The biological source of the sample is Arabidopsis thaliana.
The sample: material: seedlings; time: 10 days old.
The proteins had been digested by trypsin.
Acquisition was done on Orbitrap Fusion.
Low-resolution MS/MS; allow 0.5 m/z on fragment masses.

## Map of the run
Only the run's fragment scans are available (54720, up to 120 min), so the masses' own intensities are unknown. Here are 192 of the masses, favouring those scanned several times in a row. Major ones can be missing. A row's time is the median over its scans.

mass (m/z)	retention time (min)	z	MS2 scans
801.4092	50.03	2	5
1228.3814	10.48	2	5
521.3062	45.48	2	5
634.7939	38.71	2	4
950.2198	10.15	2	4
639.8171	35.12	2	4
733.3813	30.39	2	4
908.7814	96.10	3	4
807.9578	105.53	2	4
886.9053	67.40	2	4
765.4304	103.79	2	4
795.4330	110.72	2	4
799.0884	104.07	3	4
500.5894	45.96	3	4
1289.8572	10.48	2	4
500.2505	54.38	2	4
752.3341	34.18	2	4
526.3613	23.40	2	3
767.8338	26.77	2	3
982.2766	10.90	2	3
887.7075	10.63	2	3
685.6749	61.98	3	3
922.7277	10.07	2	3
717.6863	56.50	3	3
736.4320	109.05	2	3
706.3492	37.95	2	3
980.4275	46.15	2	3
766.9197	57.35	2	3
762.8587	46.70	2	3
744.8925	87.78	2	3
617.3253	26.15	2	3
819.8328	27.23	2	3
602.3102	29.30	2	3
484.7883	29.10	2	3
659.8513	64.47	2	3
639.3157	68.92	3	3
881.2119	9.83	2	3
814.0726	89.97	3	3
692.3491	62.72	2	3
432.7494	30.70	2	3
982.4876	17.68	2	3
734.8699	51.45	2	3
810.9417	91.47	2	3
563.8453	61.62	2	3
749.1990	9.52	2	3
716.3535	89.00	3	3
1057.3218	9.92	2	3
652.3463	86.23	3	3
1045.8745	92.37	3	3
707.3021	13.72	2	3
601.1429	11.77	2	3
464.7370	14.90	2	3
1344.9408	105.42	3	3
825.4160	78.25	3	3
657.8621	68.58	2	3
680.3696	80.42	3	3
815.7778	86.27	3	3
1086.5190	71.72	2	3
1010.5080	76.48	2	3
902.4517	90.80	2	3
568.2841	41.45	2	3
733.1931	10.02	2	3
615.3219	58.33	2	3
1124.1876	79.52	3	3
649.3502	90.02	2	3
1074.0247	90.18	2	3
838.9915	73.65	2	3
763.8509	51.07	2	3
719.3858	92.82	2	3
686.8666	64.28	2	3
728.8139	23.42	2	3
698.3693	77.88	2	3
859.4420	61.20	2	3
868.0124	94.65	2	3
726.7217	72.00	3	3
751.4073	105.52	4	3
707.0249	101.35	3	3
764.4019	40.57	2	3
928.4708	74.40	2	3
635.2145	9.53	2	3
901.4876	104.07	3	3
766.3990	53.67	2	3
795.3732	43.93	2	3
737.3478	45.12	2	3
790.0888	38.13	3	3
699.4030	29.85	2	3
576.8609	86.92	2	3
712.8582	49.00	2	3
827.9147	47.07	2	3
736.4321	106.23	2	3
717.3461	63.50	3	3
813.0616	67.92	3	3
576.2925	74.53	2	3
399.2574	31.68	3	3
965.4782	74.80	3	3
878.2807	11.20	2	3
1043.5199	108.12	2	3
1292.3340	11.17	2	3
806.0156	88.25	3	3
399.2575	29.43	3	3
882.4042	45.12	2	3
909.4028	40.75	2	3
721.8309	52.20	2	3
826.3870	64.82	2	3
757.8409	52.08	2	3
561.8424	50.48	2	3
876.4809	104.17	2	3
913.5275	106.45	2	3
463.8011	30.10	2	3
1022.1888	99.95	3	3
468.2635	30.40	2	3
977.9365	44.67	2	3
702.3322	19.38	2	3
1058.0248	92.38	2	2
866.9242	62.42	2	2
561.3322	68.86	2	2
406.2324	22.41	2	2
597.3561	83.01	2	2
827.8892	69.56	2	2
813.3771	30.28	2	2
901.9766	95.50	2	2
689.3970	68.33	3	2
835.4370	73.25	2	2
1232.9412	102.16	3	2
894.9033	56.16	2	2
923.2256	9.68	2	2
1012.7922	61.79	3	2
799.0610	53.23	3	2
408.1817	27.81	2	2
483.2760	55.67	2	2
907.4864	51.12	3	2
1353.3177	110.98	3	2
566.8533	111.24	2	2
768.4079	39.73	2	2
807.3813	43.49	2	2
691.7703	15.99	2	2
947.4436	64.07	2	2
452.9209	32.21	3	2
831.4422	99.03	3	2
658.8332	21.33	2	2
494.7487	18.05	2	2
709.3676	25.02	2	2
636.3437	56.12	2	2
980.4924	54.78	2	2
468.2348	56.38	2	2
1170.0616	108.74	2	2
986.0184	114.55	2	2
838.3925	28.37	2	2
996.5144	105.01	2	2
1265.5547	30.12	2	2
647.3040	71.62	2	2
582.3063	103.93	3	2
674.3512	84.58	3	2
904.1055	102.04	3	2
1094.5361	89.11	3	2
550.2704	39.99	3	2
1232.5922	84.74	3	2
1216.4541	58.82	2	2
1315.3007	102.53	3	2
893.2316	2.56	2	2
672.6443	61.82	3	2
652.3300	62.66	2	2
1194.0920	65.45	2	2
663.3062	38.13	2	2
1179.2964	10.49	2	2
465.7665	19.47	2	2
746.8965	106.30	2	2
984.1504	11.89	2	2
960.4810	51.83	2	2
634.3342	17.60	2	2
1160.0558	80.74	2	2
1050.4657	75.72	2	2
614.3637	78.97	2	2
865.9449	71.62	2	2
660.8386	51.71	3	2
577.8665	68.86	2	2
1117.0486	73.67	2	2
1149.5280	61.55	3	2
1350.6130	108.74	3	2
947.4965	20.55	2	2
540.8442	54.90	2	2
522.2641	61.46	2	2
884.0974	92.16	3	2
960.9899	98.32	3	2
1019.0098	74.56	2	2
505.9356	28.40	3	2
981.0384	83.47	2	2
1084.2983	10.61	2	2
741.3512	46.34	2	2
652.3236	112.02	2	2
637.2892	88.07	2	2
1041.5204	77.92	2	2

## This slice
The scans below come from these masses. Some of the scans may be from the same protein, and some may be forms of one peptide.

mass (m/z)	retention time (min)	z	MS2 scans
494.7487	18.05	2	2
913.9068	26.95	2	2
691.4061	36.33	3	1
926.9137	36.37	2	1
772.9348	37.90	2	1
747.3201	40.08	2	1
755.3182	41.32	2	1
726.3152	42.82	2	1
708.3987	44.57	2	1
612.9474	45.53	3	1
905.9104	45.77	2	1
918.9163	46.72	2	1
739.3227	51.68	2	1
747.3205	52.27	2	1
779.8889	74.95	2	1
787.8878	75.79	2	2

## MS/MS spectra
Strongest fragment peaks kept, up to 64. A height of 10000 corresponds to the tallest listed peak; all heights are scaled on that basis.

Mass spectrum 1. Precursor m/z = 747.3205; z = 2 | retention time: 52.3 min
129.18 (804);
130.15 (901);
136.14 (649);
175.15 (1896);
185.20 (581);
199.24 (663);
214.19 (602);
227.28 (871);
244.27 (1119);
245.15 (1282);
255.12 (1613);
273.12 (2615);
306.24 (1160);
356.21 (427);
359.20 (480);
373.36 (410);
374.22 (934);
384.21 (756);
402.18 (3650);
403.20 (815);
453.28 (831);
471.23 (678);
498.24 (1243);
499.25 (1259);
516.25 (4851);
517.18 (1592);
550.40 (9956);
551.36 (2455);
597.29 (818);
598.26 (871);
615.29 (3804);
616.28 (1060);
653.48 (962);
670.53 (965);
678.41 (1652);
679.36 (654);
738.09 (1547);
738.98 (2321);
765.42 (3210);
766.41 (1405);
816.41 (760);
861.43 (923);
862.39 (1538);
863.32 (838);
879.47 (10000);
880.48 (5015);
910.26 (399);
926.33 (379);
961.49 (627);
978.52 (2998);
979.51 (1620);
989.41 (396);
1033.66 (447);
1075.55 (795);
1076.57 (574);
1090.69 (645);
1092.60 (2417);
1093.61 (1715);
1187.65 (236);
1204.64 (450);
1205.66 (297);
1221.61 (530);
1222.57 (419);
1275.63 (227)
Putative peptide: (ac)-DDENVNSQPFMR, probability 0.60
Protein: Ribulose bisphosphate carboxylase large chain (rbcL, O03042) (or a close relative), if the peptide is right
Peak identities:
ion	m/z
a1	130.15
y1	175.15
a2	245.15
b2-H2O	255.12
b2	273.12
y2	306.24
a3	374.22
b3-H2O	384.21
b3	402.18
b3 M+1	403.20
y3	453.28
b4-H2O	498.24
b4-NH3	499.25
b4	516.25
b4 M+1	517.18
y4	550.40
y4 M+1	551.36
b5-H2O	597.29
b5-NH3	598.26
b5	615.29
b5 M+1	616.28
y5	678.41
y5 M+1	679.36
y6	765.42
y6 M+1	766.41
b7	816.41
y7-H2O	861.43
y7-NH3	862.39
y7-NH3 M+1	863.32
y7	879.47
y7 M+1	880.48
b8-H2O	926.33
y8-NH3	961.49
y8	978.52
y8 M+1	979.51
y9-NH3	1075.55
y9-NH3 M+1	1076.57
y9	1092.60
y9 M+1	1093.61
y10-NH3	1204.64
y10-NH3 M+1	1205.66
y10	1221.61
y10 M+1	1222.57

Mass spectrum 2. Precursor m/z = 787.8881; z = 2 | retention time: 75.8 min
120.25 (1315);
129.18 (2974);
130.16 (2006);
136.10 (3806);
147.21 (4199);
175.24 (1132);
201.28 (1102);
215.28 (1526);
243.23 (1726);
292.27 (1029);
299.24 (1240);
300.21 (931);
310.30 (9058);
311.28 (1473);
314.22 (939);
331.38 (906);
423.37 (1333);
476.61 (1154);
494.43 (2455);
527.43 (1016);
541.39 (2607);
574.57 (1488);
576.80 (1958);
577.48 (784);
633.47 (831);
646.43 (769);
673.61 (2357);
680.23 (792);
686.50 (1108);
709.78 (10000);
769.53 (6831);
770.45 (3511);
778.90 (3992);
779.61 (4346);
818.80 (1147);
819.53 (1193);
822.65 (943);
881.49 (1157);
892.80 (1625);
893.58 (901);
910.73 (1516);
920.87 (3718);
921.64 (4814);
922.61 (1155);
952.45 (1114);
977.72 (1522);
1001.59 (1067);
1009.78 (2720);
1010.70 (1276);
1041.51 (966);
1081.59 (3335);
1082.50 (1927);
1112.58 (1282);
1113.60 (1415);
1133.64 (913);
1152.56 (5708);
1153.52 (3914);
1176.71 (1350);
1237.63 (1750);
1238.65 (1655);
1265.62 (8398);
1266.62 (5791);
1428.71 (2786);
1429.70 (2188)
Putative peptide: not identified

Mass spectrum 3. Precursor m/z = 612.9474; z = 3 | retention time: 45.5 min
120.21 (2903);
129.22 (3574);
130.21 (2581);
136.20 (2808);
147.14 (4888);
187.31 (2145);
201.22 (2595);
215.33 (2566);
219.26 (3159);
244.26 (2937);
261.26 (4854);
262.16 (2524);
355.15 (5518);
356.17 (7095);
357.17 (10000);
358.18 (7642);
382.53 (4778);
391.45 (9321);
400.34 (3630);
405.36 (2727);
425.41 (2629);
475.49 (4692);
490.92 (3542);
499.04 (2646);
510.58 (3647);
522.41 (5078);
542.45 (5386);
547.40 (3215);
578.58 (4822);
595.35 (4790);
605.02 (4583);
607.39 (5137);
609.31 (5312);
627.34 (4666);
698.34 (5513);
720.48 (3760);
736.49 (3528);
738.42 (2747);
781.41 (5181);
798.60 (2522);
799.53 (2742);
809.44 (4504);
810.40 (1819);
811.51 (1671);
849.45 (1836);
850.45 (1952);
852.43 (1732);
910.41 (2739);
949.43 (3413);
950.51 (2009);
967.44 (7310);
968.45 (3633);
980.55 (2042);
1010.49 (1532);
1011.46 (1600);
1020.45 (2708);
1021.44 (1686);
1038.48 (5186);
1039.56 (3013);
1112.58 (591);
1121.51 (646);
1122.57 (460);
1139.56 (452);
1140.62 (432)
Putative peptide: (ac)-GHYLNATAGTC(cam)EEMIK, probability 0.40 / (ac)-GHYLNATAGTC(cam)EEMLK, probability 0.40
The sequence fits with Ile and with Leu.
Protein: Ribulose bisphosphate carboxylase large chain (rbcL, O03042) (or a close relative)
Peak identities (top candidate):
ion	m/z
y1-H2O	129.22
Imm-Y	136.20
y1	147.14
b7²⁺	400.34
y6²⁺	405.36
b5-H2O	609.31
b5	627.34
b6	698.34
b7-H2O	781.41
b7	799.53
y6	809.44
y6 M+1	810.40
b8-H2O	852.43
y7	910.41
y8	967.44
y8 M+1	968.45
b10-H2O	1010.49
b10-NH3	1011.46
y9-H2O	1020.45
y9-H2O M+1	1021.44
y9	1038.48
y9 M+1	1039.56
y10-H2O	1121.51
y10-H2O M+1	1122.57
y10	1139.56

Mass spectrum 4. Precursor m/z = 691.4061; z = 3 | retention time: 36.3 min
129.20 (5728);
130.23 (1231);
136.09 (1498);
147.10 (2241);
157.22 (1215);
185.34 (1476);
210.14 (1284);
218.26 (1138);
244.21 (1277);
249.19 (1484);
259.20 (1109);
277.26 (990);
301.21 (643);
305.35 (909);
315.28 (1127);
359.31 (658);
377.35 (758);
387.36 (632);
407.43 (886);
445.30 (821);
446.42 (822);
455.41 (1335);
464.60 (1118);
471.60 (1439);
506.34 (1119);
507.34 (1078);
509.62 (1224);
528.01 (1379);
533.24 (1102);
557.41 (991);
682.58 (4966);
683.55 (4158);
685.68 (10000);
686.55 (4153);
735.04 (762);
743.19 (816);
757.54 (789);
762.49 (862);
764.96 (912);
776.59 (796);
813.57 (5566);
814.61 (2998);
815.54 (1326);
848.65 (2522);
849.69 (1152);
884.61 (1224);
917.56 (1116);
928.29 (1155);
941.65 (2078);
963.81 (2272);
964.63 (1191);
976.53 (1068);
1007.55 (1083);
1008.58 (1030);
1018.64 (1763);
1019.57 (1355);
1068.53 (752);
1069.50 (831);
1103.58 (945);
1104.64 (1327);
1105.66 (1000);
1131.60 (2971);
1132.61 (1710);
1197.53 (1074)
Putative peptide: YGRPLLGC(cam)TIKPKLGLSAK, probability 0.99
Protein: Ribulose bisphosphate carboxylase large chain (rbcL, O03042)
Peak identities:
ion	m/z
y1-H2O	129.20
Imm-Y	136.09
y1	147.10
y2	218.26
y3	305.35
b3	377.35
y8²⁺	407.43
y9²⁺	471.60
y10²⁺	528.01
b10-H2O²⁺	557.41
precursor-H2O³⁺	685.68
b13²⁺	743.19
b7	757.54
y8	813.57
y8 M+1	814.61
y16²⁺	848.65
b16²⁺	884.61
b8 or y17-H2O²⁺	917.56
b17²⁺	928.29
y9	941.65
b18²⁺	963.81
b9	1018.64
b9 M+1	1019.57
b10	1131.60
b10 M+1	1132.61

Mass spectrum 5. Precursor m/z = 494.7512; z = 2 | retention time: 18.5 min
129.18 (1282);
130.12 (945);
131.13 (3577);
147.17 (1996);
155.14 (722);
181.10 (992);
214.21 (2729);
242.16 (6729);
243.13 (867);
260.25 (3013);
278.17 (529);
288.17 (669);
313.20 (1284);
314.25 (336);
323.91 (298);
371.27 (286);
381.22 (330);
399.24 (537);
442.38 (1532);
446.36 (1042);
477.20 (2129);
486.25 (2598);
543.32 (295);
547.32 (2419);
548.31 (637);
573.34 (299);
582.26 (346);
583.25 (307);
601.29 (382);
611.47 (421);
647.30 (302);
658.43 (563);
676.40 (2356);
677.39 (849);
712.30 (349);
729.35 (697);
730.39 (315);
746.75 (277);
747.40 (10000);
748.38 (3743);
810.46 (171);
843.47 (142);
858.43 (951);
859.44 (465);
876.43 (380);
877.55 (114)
Putative peptide: (+26)-SQAETGEIK, probability 0.90
Protein: Ribulose bisphosphate carboxylase large chain (rbcL, O03042)
Peak identities:
ion	m/z
y1-H2O	129.18
y1	147.17
a2	214.21
b2	242.16
y2	260.25
b3	313.20
y3-H2O	371.27
b4	442.38
y4	446.36
b5	543.32
y5	547.32
y5 M+1	548.31
b6-H2O	582.26
y6-H2O	658.43
y6	676.40
y6 M+1	677.39
b7-NH3	712.30
b7	729.35
y7	747.40
y7 M+1	748.38
y8-NH3	858.43
y8-NH3 M+1	859.44

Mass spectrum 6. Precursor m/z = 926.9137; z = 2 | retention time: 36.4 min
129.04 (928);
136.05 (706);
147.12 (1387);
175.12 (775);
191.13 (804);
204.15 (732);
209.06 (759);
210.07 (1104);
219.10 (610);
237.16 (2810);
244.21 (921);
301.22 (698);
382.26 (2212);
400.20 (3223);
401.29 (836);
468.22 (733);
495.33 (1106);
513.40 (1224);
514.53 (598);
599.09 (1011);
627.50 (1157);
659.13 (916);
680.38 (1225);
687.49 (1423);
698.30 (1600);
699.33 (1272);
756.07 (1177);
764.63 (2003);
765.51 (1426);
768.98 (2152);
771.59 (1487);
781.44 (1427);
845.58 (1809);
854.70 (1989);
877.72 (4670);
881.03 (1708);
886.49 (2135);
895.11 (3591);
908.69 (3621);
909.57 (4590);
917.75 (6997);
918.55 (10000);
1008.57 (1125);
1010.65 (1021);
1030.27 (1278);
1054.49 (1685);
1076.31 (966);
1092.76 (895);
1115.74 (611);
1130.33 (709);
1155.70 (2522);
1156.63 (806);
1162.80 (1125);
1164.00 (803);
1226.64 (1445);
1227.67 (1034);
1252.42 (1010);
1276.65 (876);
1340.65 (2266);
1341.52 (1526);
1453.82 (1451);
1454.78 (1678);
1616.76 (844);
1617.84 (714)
Putative peptide: (ac)-GHYLNATAGTC(cam)EEM(ox)IK, probability 0.40 / (ac)-GHYLNATAGTC(cam)EEM(ox)LK, probability 0.40
The sequence fits with Ile and with Leu.
Protein: Ribulose bisphosphate carboxylase large chain (rbcL, O03042) (or a close relative)
Peak identities (top candidate):
ion	m/z
Imm-Y	136.05
y1	147.12
a2	209.06
b2-H2O	219.10
b2	237.16
b3-H2O	382.26
b3	400.20
b3 M+1	401.29
b4-H2O	495.33
b4	513.40
b6-H2O	680.38
b6	698.30
b7-H2O	781.44
y15²⁺	877.72
b9-H2O	909.57
precursor-H2O²⁺	917.75
y9	1054.49
y10	1155.70
y10 M+1	1156.63
y11	1226.64
y11 M+1	1227.67
y12	1340.65
y12 M+1	1341.52
y13	1453.82
y14	1616.76
y14 M+1	1617.84

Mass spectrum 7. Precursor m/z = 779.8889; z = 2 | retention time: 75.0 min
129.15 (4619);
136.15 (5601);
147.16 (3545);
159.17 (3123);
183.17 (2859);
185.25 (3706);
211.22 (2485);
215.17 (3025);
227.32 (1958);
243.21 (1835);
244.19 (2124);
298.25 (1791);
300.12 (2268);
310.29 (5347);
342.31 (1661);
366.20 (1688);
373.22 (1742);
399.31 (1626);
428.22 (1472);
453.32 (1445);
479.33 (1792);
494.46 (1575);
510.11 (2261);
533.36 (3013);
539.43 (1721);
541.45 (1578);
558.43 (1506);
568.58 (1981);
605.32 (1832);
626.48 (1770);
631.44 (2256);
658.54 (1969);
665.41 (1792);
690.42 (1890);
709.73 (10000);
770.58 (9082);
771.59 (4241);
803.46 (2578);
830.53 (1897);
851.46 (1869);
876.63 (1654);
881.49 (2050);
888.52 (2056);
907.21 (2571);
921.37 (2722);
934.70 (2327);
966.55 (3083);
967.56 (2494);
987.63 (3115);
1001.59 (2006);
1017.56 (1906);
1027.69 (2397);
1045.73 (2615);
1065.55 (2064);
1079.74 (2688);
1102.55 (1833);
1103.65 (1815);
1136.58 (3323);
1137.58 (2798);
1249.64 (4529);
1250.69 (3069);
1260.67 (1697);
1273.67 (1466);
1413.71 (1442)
Putative peptide: unknown

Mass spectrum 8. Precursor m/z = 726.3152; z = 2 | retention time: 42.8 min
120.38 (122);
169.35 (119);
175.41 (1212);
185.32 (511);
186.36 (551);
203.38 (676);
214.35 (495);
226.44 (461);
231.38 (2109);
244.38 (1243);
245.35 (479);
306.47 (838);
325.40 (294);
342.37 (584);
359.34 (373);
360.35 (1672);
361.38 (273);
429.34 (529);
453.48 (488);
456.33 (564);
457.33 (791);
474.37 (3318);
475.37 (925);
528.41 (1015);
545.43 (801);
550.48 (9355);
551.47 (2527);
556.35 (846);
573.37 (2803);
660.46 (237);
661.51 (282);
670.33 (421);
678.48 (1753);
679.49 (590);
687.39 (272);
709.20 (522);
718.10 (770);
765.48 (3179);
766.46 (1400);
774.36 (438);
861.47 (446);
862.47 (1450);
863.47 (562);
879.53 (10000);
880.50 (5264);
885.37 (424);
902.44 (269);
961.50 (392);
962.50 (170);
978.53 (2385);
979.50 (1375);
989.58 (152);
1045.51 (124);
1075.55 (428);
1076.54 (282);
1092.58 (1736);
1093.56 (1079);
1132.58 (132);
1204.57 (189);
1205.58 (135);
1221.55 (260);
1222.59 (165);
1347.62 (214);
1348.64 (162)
Putative peptide: DDENVNSQPFMR, probability 0.99
Protein: Ribulose bisphosphate carboxylase large chain (rbcL, O03042) (or a close relative)
Peak identities:
ion	m/z
Imm-F	120.38
y1	175.41
a2	203.38
b2	231.38
y2	306.47
b3-H2O	342.37
b3	360.35
b3 M+1	361.38
y3	453.48
b4-H2O	456.33
b4-NH3	457.33
b4	474.37
b4 M+1	475.37
a5	545.43
y4	550.48
y4 M+1	551.47
b5-NH3	556.35
b5	573.37
y5-NH3	661.51
b6-NH3	670.33
y5	678.48
y5 M+1	679.49
b6	687.39
y6	765.48
y6 M+1	766.46
b7	774.36
y7-H2O	861.47
y7-NH3	862.47
y7-NH3 M+1	863.47
y7	879.53
y7 M+1	880.50
b8-NH3	885.37
b8	902.44
y8-NH3	961.50
y8-NH3 M+1	962.50
y8	978.53
y8 M+1	979.50
y9-NH3	1075.55
y9-NH3 M+1	1076.54
y9	1092.58
y9 M+1	1093.56
y10	1221.55
y10 M+1	1222.59

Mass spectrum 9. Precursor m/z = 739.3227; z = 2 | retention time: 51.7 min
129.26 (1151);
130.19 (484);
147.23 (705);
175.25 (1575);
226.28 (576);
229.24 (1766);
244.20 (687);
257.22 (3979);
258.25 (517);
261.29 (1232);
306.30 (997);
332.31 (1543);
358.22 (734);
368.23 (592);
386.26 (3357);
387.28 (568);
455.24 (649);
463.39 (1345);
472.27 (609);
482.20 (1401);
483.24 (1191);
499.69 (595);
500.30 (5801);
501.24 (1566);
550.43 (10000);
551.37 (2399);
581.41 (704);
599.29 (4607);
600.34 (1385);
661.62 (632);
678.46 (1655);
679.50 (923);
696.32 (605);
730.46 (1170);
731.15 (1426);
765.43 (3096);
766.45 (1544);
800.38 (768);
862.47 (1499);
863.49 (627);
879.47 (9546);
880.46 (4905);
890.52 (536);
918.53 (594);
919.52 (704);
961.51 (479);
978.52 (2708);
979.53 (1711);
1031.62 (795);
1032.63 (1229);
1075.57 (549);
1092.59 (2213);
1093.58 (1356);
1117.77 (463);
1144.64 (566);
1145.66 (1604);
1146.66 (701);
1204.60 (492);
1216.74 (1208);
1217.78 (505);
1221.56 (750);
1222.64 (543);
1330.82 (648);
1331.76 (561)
Against scan 8, the neutral mass is about 26.02 Da heavier. Recurring here: that scan's y2, y4, y5, y6, y7, y8, y9 and y10. Moved by the same mass: scan 8's b2 to 257.22, b3 to 386.26, b4 to 500.30, b5 to 599.29, b7 to 800.38.
Putative peptide: (+26)-DDENVNSQPFMR, probability 0.75
Protein: Ribulose bisphosphate carboxylase large chain (rbcL, O03042) (or a close relative), if the peptide is right
Peak identities:
ion	m/z
y1	175.25
a2	229.24
b2	257.22
y2	306.30
a3	358.22
b3-H2O	368.23
b3	386.26
b3 M+1	387.28
a4	472.27
b4-H2O	482.20
b4	500.30
b4 M+1	501.24
y4	550.43
y4 M+1	551.37
b5-H2O	581.41
b5	599.29
b5 M+1	600.34
y5	678.46
y5 M+1	679.50
b6-NH3	696.32
precursor-H2O²⁺	730.46
y6	765.43
y6 M+1	766.45
b7	800.38
y7-NH3	862.47
y7-NH3 M+1	863.49
y7	879.47
y7 M+1	880.46
y8-NH3	961.51
y8	978.52
y8 M+1	979.53
y9-NH3	1075.57
y9	1092.59
y9 M+1	1093.58
a10	1144.64
y10-NH3	1204.60
y10	1221.56
y10 M+1	1222.64

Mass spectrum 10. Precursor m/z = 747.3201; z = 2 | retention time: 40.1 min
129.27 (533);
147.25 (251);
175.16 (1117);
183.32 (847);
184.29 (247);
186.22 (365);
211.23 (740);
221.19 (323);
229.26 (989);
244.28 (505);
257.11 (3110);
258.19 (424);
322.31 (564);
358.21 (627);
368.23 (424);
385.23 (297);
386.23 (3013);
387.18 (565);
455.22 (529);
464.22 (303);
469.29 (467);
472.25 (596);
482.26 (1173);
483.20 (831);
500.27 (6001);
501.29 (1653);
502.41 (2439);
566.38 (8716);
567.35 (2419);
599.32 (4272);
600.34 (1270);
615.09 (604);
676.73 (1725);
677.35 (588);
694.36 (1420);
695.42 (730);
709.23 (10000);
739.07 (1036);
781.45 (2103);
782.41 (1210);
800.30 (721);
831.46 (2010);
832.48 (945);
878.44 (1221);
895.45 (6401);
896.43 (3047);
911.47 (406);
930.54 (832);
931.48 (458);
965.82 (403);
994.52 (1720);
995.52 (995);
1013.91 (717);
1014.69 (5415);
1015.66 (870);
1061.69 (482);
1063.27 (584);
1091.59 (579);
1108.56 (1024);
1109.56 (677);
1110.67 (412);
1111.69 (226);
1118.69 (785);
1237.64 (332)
Putative peptide: (+26)-DDENVNSQPFM(ox)R, probability 0.85
Protein: Ribulose bisphosphate carboxylase large chain (rbcL, O03042) (or a close relative)
Peak identities:
ion	m/z
y1	175.16
a2	229.26
b2	257.11
y2	322.31
a3	358.21
b3-H2O	368.23
b3	386.23
b3 M+1	387.18
y3	469.29
a4	472.25
b4-H2O	482.26
b4	500.27
b4 M+1	501.29
y4	566.38
y4 M+1	567.35
b5	599.32
b5 M+1	600.34
y11²⁺	676.73
y5-NH3	677.35
y5	694.36
y6	781.45
y6 M+1	782.41
b7	800.30
y7-NH3	878.44
y7	895.45
y7 M+1	896.43
b8-NH3	911.47
y8	994.52
y8 M+1	995.52
y9-NH3	1091.59
y9	1108.56
y9 M+1	1109.56
y10	1237.64

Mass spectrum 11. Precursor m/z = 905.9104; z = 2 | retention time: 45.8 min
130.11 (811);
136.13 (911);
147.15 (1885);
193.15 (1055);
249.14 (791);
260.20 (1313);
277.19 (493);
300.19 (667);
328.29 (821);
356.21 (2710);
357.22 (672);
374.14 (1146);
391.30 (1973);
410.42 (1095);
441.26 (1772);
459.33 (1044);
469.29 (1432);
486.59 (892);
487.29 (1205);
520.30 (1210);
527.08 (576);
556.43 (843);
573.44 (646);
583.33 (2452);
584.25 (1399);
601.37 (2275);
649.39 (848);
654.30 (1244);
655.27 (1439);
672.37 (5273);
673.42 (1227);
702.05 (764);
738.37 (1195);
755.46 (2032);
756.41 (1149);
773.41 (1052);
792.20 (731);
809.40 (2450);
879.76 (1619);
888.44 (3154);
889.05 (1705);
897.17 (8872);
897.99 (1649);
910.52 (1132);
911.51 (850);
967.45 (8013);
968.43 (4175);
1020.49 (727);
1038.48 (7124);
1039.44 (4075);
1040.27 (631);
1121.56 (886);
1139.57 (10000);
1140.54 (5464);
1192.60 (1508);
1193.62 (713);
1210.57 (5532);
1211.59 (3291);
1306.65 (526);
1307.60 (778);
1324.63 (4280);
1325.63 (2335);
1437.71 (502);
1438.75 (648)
Putative peptide: GH(ox)YLNATAGTC(cam)EEMIK, probability 0.35 / GH(ox)YLNATAGTC(cam)EEMLK, probability 0.35
The sequence fits with Ile and with Leu.
Protein: Ribulose bisphosphate carboxylase large chain (rbcL, O03042) (or a close relative), if the peptide is right
Peak identities (top candidate):
ion	m/z
y1-NH3	130.11
Imm-Y	136.13
y1	147.15
b2-H2O	193.15
y2	260.20
b3-H2O	356.21
b3-H2O M+1	357.22
b3	374.14
y3	391.30
a4	459.33
b4-H2O	469.29
b4	487.29
y4	520.30
a5	573.44
b5-H2O	583.33
b5	601.37
y5	649.39
b6-H2O	654.30
b6-NH3	655.27
b6	672.37
b6 M+1	673.42
b7-H2O	755.46
b7	773.41
y6	809.40
precursor-H2O²⁺	897.17
y7	910.52
y7 M+1	911.51
y8	967.45
y8 M+1	968.43
y9-H2O	1020.49
y9	1038.48
y9 M+1	1039.44
y10-H2O	1121.56
y10	1139.57
y10 M+1	1140.54
y11-H2O	1192.60
y11	1210.57
y11 M+1	1211.59
y12-H2O	1306.65
y12-NH3	1307.60
y12	1324.63
y12 M+1	1325.63
y13	1437.71

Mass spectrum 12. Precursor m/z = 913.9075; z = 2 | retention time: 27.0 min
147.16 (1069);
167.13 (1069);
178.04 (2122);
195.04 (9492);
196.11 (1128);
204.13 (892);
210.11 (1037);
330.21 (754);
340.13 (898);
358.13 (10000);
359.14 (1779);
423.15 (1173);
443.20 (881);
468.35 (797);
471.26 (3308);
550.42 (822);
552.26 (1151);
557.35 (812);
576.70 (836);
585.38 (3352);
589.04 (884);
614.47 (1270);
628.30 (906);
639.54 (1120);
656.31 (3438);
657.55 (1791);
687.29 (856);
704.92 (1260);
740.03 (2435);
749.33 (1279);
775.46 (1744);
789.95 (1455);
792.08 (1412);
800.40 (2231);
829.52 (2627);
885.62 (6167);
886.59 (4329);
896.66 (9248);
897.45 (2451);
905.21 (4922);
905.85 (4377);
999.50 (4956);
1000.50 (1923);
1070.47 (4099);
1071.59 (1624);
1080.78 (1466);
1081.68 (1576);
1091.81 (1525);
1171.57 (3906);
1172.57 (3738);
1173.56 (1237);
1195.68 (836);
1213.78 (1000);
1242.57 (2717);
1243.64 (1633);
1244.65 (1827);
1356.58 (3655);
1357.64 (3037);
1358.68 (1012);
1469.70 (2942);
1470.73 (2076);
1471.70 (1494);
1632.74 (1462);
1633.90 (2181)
Putative peptide: GHYLNATAGTC(cam)EEM(diox)IK, probability 0.45 / GHYLNATAGTC(cam)EEM(diox)LK, probability 0.45
The sequence fits with Ile and with Leu.
Protein: Ribulose bisphosphate carboxylase large chain (rbcL, O03042) (or a close relative)
Peak identities (top candidate):
ion	m/z
y1	147.16
a2	167.13
b2-NH3	178.04
b2	195.04
a3	330.21
b3-H2O	340.13
b3	358.13
b3 M+1	359.14
y3	423.15
a4 or b9²⁺	443.20
b4	471.26
y4	552.26
a5	557.35
b5	585.38
a6	628.30
b6	656.31
a8	800.40
y15²⁺	885.62
precursor-H2O²⁺	905.21
precursor-NH3²⁺	905.85
y8	999.50
y8 M+1	1000.50
y9	1070.47
y9 M+1	1071.59
y10	1171.57
y11	1242.57
y11 M+1	1243.64
y12	1356.58
y12 M+1	1357.64
y13	1469.70
y13 M+1	1470.73
y14	1632.74

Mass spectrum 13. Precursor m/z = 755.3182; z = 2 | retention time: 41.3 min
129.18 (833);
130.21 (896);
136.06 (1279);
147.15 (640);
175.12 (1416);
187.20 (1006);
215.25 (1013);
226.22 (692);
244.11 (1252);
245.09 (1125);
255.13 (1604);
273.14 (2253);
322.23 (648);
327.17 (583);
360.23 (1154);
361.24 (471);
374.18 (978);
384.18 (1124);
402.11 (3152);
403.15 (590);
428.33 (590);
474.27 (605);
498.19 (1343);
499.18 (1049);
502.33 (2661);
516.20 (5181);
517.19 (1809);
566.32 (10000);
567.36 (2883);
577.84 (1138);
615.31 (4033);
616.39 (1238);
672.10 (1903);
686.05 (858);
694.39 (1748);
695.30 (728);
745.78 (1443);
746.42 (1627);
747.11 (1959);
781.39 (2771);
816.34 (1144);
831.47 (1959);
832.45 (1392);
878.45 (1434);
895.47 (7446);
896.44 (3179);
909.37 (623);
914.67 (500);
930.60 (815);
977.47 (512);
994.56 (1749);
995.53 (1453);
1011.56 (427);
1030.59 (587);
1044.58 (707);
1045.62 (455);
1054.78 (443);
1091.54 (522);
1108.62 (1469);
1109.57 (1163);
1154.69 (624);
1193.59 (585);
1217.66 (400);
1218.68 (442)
Relative to scan 10, this peptide measures about 16.00 Da heavier. The peaks in common include that scan's y1, y2, y4, y5, y6, y7, y8 and y9. Moved by the same mass: scan 10's b2 to 273.14, b3 to 402.11, b4 to 516.20, b5 to 615.31, b7 to 816.34.
Putative peptide: (ac)-DDENVNSQPFM(ox)R, probability 0.80
Protein: Ribulose bisphosphate carboxylase large chain (rbcL, O03042) (or a close relative), if the peptide is right
Peak identities:
ion	m/z
a1	130.21
y1	175.12
b2-H2O	255.13
b2	273.14
y2	322.23
a3	374.18
b3-H2O	384.18
b3	402.11
b3 M+1	403.15
b4-H2O	498.19
b4	516.20
b4 M+1	517.19
y4	566.32
y4 M+1	567.36
b5	615.31
b5 M+1	616.39
y5	694.39
y5 M+1	695.30
precursor-H2O²⁺	746.42
y6	781.39
b7	816.34
y7-NH3	878.45
y7	895.47
y7 M+1	896.44
y8-NH3	977.47
y8	994.56
y9-NH3	1091.54
y9	1108.62
y9 M+1	1109.57

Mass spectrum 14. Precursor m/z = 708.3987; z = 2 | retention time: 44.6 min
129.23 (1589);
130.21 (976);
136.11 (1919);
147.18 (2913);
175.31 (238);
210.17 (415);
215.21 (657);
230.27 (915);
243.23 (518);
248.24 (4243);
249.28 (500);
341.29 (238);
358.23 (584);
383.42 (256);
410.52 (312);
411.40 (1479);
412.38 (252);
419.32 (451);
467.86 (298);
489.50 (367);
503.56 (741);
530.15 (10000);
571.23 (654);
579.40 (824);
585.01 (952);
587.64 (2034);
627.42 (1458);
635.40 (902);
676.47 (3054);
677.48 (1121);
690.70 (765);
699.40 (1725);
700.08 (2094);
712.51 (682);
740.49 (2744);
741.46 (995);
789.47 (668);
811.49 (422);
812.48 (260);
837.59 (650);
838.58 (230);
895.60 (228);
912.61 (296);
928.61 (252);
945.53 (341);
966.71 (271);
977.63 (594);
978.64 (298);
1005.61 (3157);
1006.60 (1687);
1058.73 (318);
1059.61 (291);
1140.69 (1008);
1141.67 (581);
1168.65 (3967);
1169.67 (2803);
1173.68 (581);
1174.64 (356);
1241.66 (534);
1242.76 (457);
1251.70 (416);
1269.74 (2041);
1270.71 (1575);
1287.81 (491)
Putative peptide: LEDLRIPPAYTK, probability 0.99
Protein: Ribulose bisphosphate carboxylase large chain (rbcL, O03042)
Peak identities:
ion	m/z
y1-H2O	129.23
Imm-Y	136.11
y1	147.18
a2	215.21
y2-H2O	230.27
b2	243.23
y2	248.24
b3	358.23
y3	411.40
y3 M+1	412.38
y9²⁺	530.15
y5	579.40
b10²⁺	585.01
y10²⁺	587.64
b5	627.42
b11²⁺	635.40
y6	676.47
y6 M+1	677.48
precursor-H2O²⁺	699.40
a6	712.51
b6	740.49
b6 M+1	741.46
y7	789.47
b7	837.59
b7 M+1	838.58
y8-NH3	928.61
y8	945.53
a9	977.63
b9	1005.61
b9 M+1	1006.60
y9	1058.73
a10	1140.69
b10	1168.65
b10 M+1	1169.67
y10	1173.68
y10 M+1	1174.64
b11-H2O	1251.70
b11	1269.74
b11 M+1	1270.71

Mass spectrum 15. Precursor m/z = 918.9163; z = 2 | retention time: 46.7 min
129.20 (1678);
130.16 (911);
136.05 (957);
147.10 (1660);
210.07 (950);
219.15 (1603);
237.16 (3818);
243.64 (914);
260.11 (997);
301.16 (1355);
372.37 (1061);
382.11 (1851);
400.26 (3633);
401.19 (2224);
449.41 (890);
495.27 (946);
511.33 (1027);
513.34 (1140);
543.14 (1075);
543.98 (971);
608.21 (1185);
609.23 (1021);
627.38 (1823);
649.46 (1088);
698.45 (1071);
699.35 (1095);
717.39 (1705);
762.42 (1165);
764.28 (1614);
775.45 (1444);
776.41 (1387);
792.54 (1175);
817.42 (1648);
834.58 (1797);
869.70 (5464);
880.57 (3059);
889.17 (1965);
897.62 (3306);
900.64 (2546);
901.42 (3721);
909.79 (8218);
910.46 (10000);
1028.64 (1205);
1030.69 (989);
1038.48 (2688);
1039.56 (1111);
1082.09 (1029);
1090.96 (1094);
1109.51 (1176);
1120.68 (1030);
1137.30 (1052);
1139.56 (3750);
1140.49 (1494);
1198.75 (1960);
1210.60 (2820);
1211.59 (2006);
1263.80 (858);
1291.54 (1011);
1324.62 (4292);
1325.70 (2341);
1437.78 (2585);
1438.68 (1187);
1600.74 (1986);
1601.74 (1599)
Putative peptide: (ac)-GHYLNATAGTC(cam)EEMIK, probability 0.45 / (ac)-GHYLNATAGTC(cam)EEMLK, probability 0.45
The sequence fits with Ile and with Leu.
Protein: Ribulose bisphosphate carboxylase large chain (rbcL, O03042) (or a close relative)
Peak identities (top candidate):
ion	m/z
y1-H2O	129.20
Imm-Y	136.05
y1	147.10
b2-H2O	219.15
b2	237.16
y2	260.11
a3	372.37
b3-H2O	382.11
b3	400.26
b4-H2O	495.27
b4	513.34
b5	627.38
y5	649.46
b6	698.45
y15²⁺	869.70
precursor-H2O²⁺	909.79
b10	1028.64
y9	1038.48
y9 M+1	1039.56
y10	1139.56
y10 M+1	1140.49
y11	1210.60
y11 M+1	1211.59
y12	1324.62
y12 M+1	1325.70
y13	1437.78
y13 M+1	1438.68
y14	1600.74
y14 M+1	1601.74

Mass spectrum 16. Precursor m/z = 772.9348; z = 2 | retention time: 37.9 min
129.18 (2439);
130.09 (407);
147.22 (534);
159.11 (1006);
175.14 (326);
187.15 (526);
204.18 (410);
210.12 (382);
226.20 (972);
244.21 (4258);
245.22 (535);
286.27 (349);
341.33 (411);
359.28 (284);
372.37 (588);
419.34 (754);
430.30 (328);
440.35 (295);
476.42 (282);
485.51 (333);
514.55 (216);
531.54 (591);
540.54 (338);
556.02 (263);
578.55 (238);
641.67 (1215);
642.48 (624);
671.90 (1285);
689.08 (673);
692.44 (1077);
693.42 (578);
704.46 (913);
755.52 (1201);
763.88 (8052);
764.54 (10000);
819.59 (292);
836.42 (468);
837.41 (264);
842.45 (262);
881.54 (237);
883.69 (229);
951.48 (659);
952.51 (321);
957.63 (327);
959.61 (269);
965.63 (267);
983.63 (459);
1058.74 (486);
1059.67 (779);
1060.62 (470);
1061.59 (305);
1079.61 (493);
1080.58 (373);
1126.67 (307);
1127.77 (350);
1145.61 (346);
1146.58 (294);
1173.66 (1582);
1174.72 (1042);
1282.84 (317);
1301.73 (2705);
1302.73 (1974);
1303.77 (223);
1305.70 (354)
Putative peptide: (ac)-YGRPLLGC(cam)TIKPK, probability 0.80
Protein: Ribulose bisphosphate carboxylase large chain (rbcL, O03042), if the peptide is right
Peak identities:
ion	m/z
y1-H2O	129.18
y1	147.22
y2-H2O	226.20
y2	244.21
y3	372.37
b3	419.34
y4	485.51
precursor-H2O²⁺	763.88
b8	959.61
b9	1060.62
b9 M+1	1061.59
y10	1126.67
b10	1173.66
b10 M+1	1174.72
y11	1282.84
b11	1301.73
b11 M+1	1302.73

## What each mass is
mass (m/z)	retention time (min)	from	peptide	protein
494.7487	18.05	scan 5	(+26)-SQAETGEIK	rbcL
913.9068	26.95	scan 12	GHYLNATAGTC(cam)EEM(diox)IK (I or L uncertain)	rbcL (or a close relative)
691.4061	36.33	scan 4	YGRPLLGC(cam)TIKPKLGLSAK	rbcL
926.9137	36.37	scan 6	(ac)-GHYLNATAGTC(cam)EEM(ox)IK (I or L uncertain)	rbcL (or a close relative)
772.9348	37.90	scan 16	(ac)-YGRPLLGC(cam)TIKPK (uncertain)	rbcL, if the peptide is right
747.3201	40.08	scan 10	(+26)-DDENVNSQPFM(ox)R	rbcL (or a close relative)
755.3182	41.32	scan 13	(ac)-DDENVNSQPFM(ox)R (uncertain)	rbcL (or a close relative), if the peptide is right
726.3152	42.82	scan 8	DDENVNSQPFMR	rbcL (or a close relative)
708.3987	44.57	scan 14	LEDLRIPPAYTK	rbcL
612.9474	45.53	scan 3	(ac)-GHYLNATAGTC(cam)EEMIK (I or L uncertain)	rbcL (or a close relative)
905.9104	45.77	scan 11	GH(ox)YLNATAGTC(cam)EEMIK (only a guess)	rbcL (or a close relative), if the peptide is right
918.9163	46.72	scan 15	(ac)-GHYLNATAGTC(cam)EEMIK (I or L uncertain)	rbcL (or a close relative)
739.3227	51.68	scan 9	(+26)-DDENVNSQPFMR (uncertain)	rbcL (or a close relative), if the peptide is right
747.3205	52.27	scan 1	(ac)-DDENVNSQPFMR (uncertain)	rbcL (or a close relative), if the peptide is right
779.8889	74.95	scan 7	not assigned	-
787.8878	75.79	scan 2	not assigned	-

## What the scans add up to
- Scans 3, 4, 5, 6, 8, 10, 12, 14 and 15: 5 peptides of Ribulose bisphosphate carboxylase large chain (rbcL, O03042). These scans cover residues 135-146, 165-183, 202-213 and 228-252 of its 479 residues. 2 of the peptides could also come from a close relative. Scans 1, 9, 11, 13 and 16 may belong here too.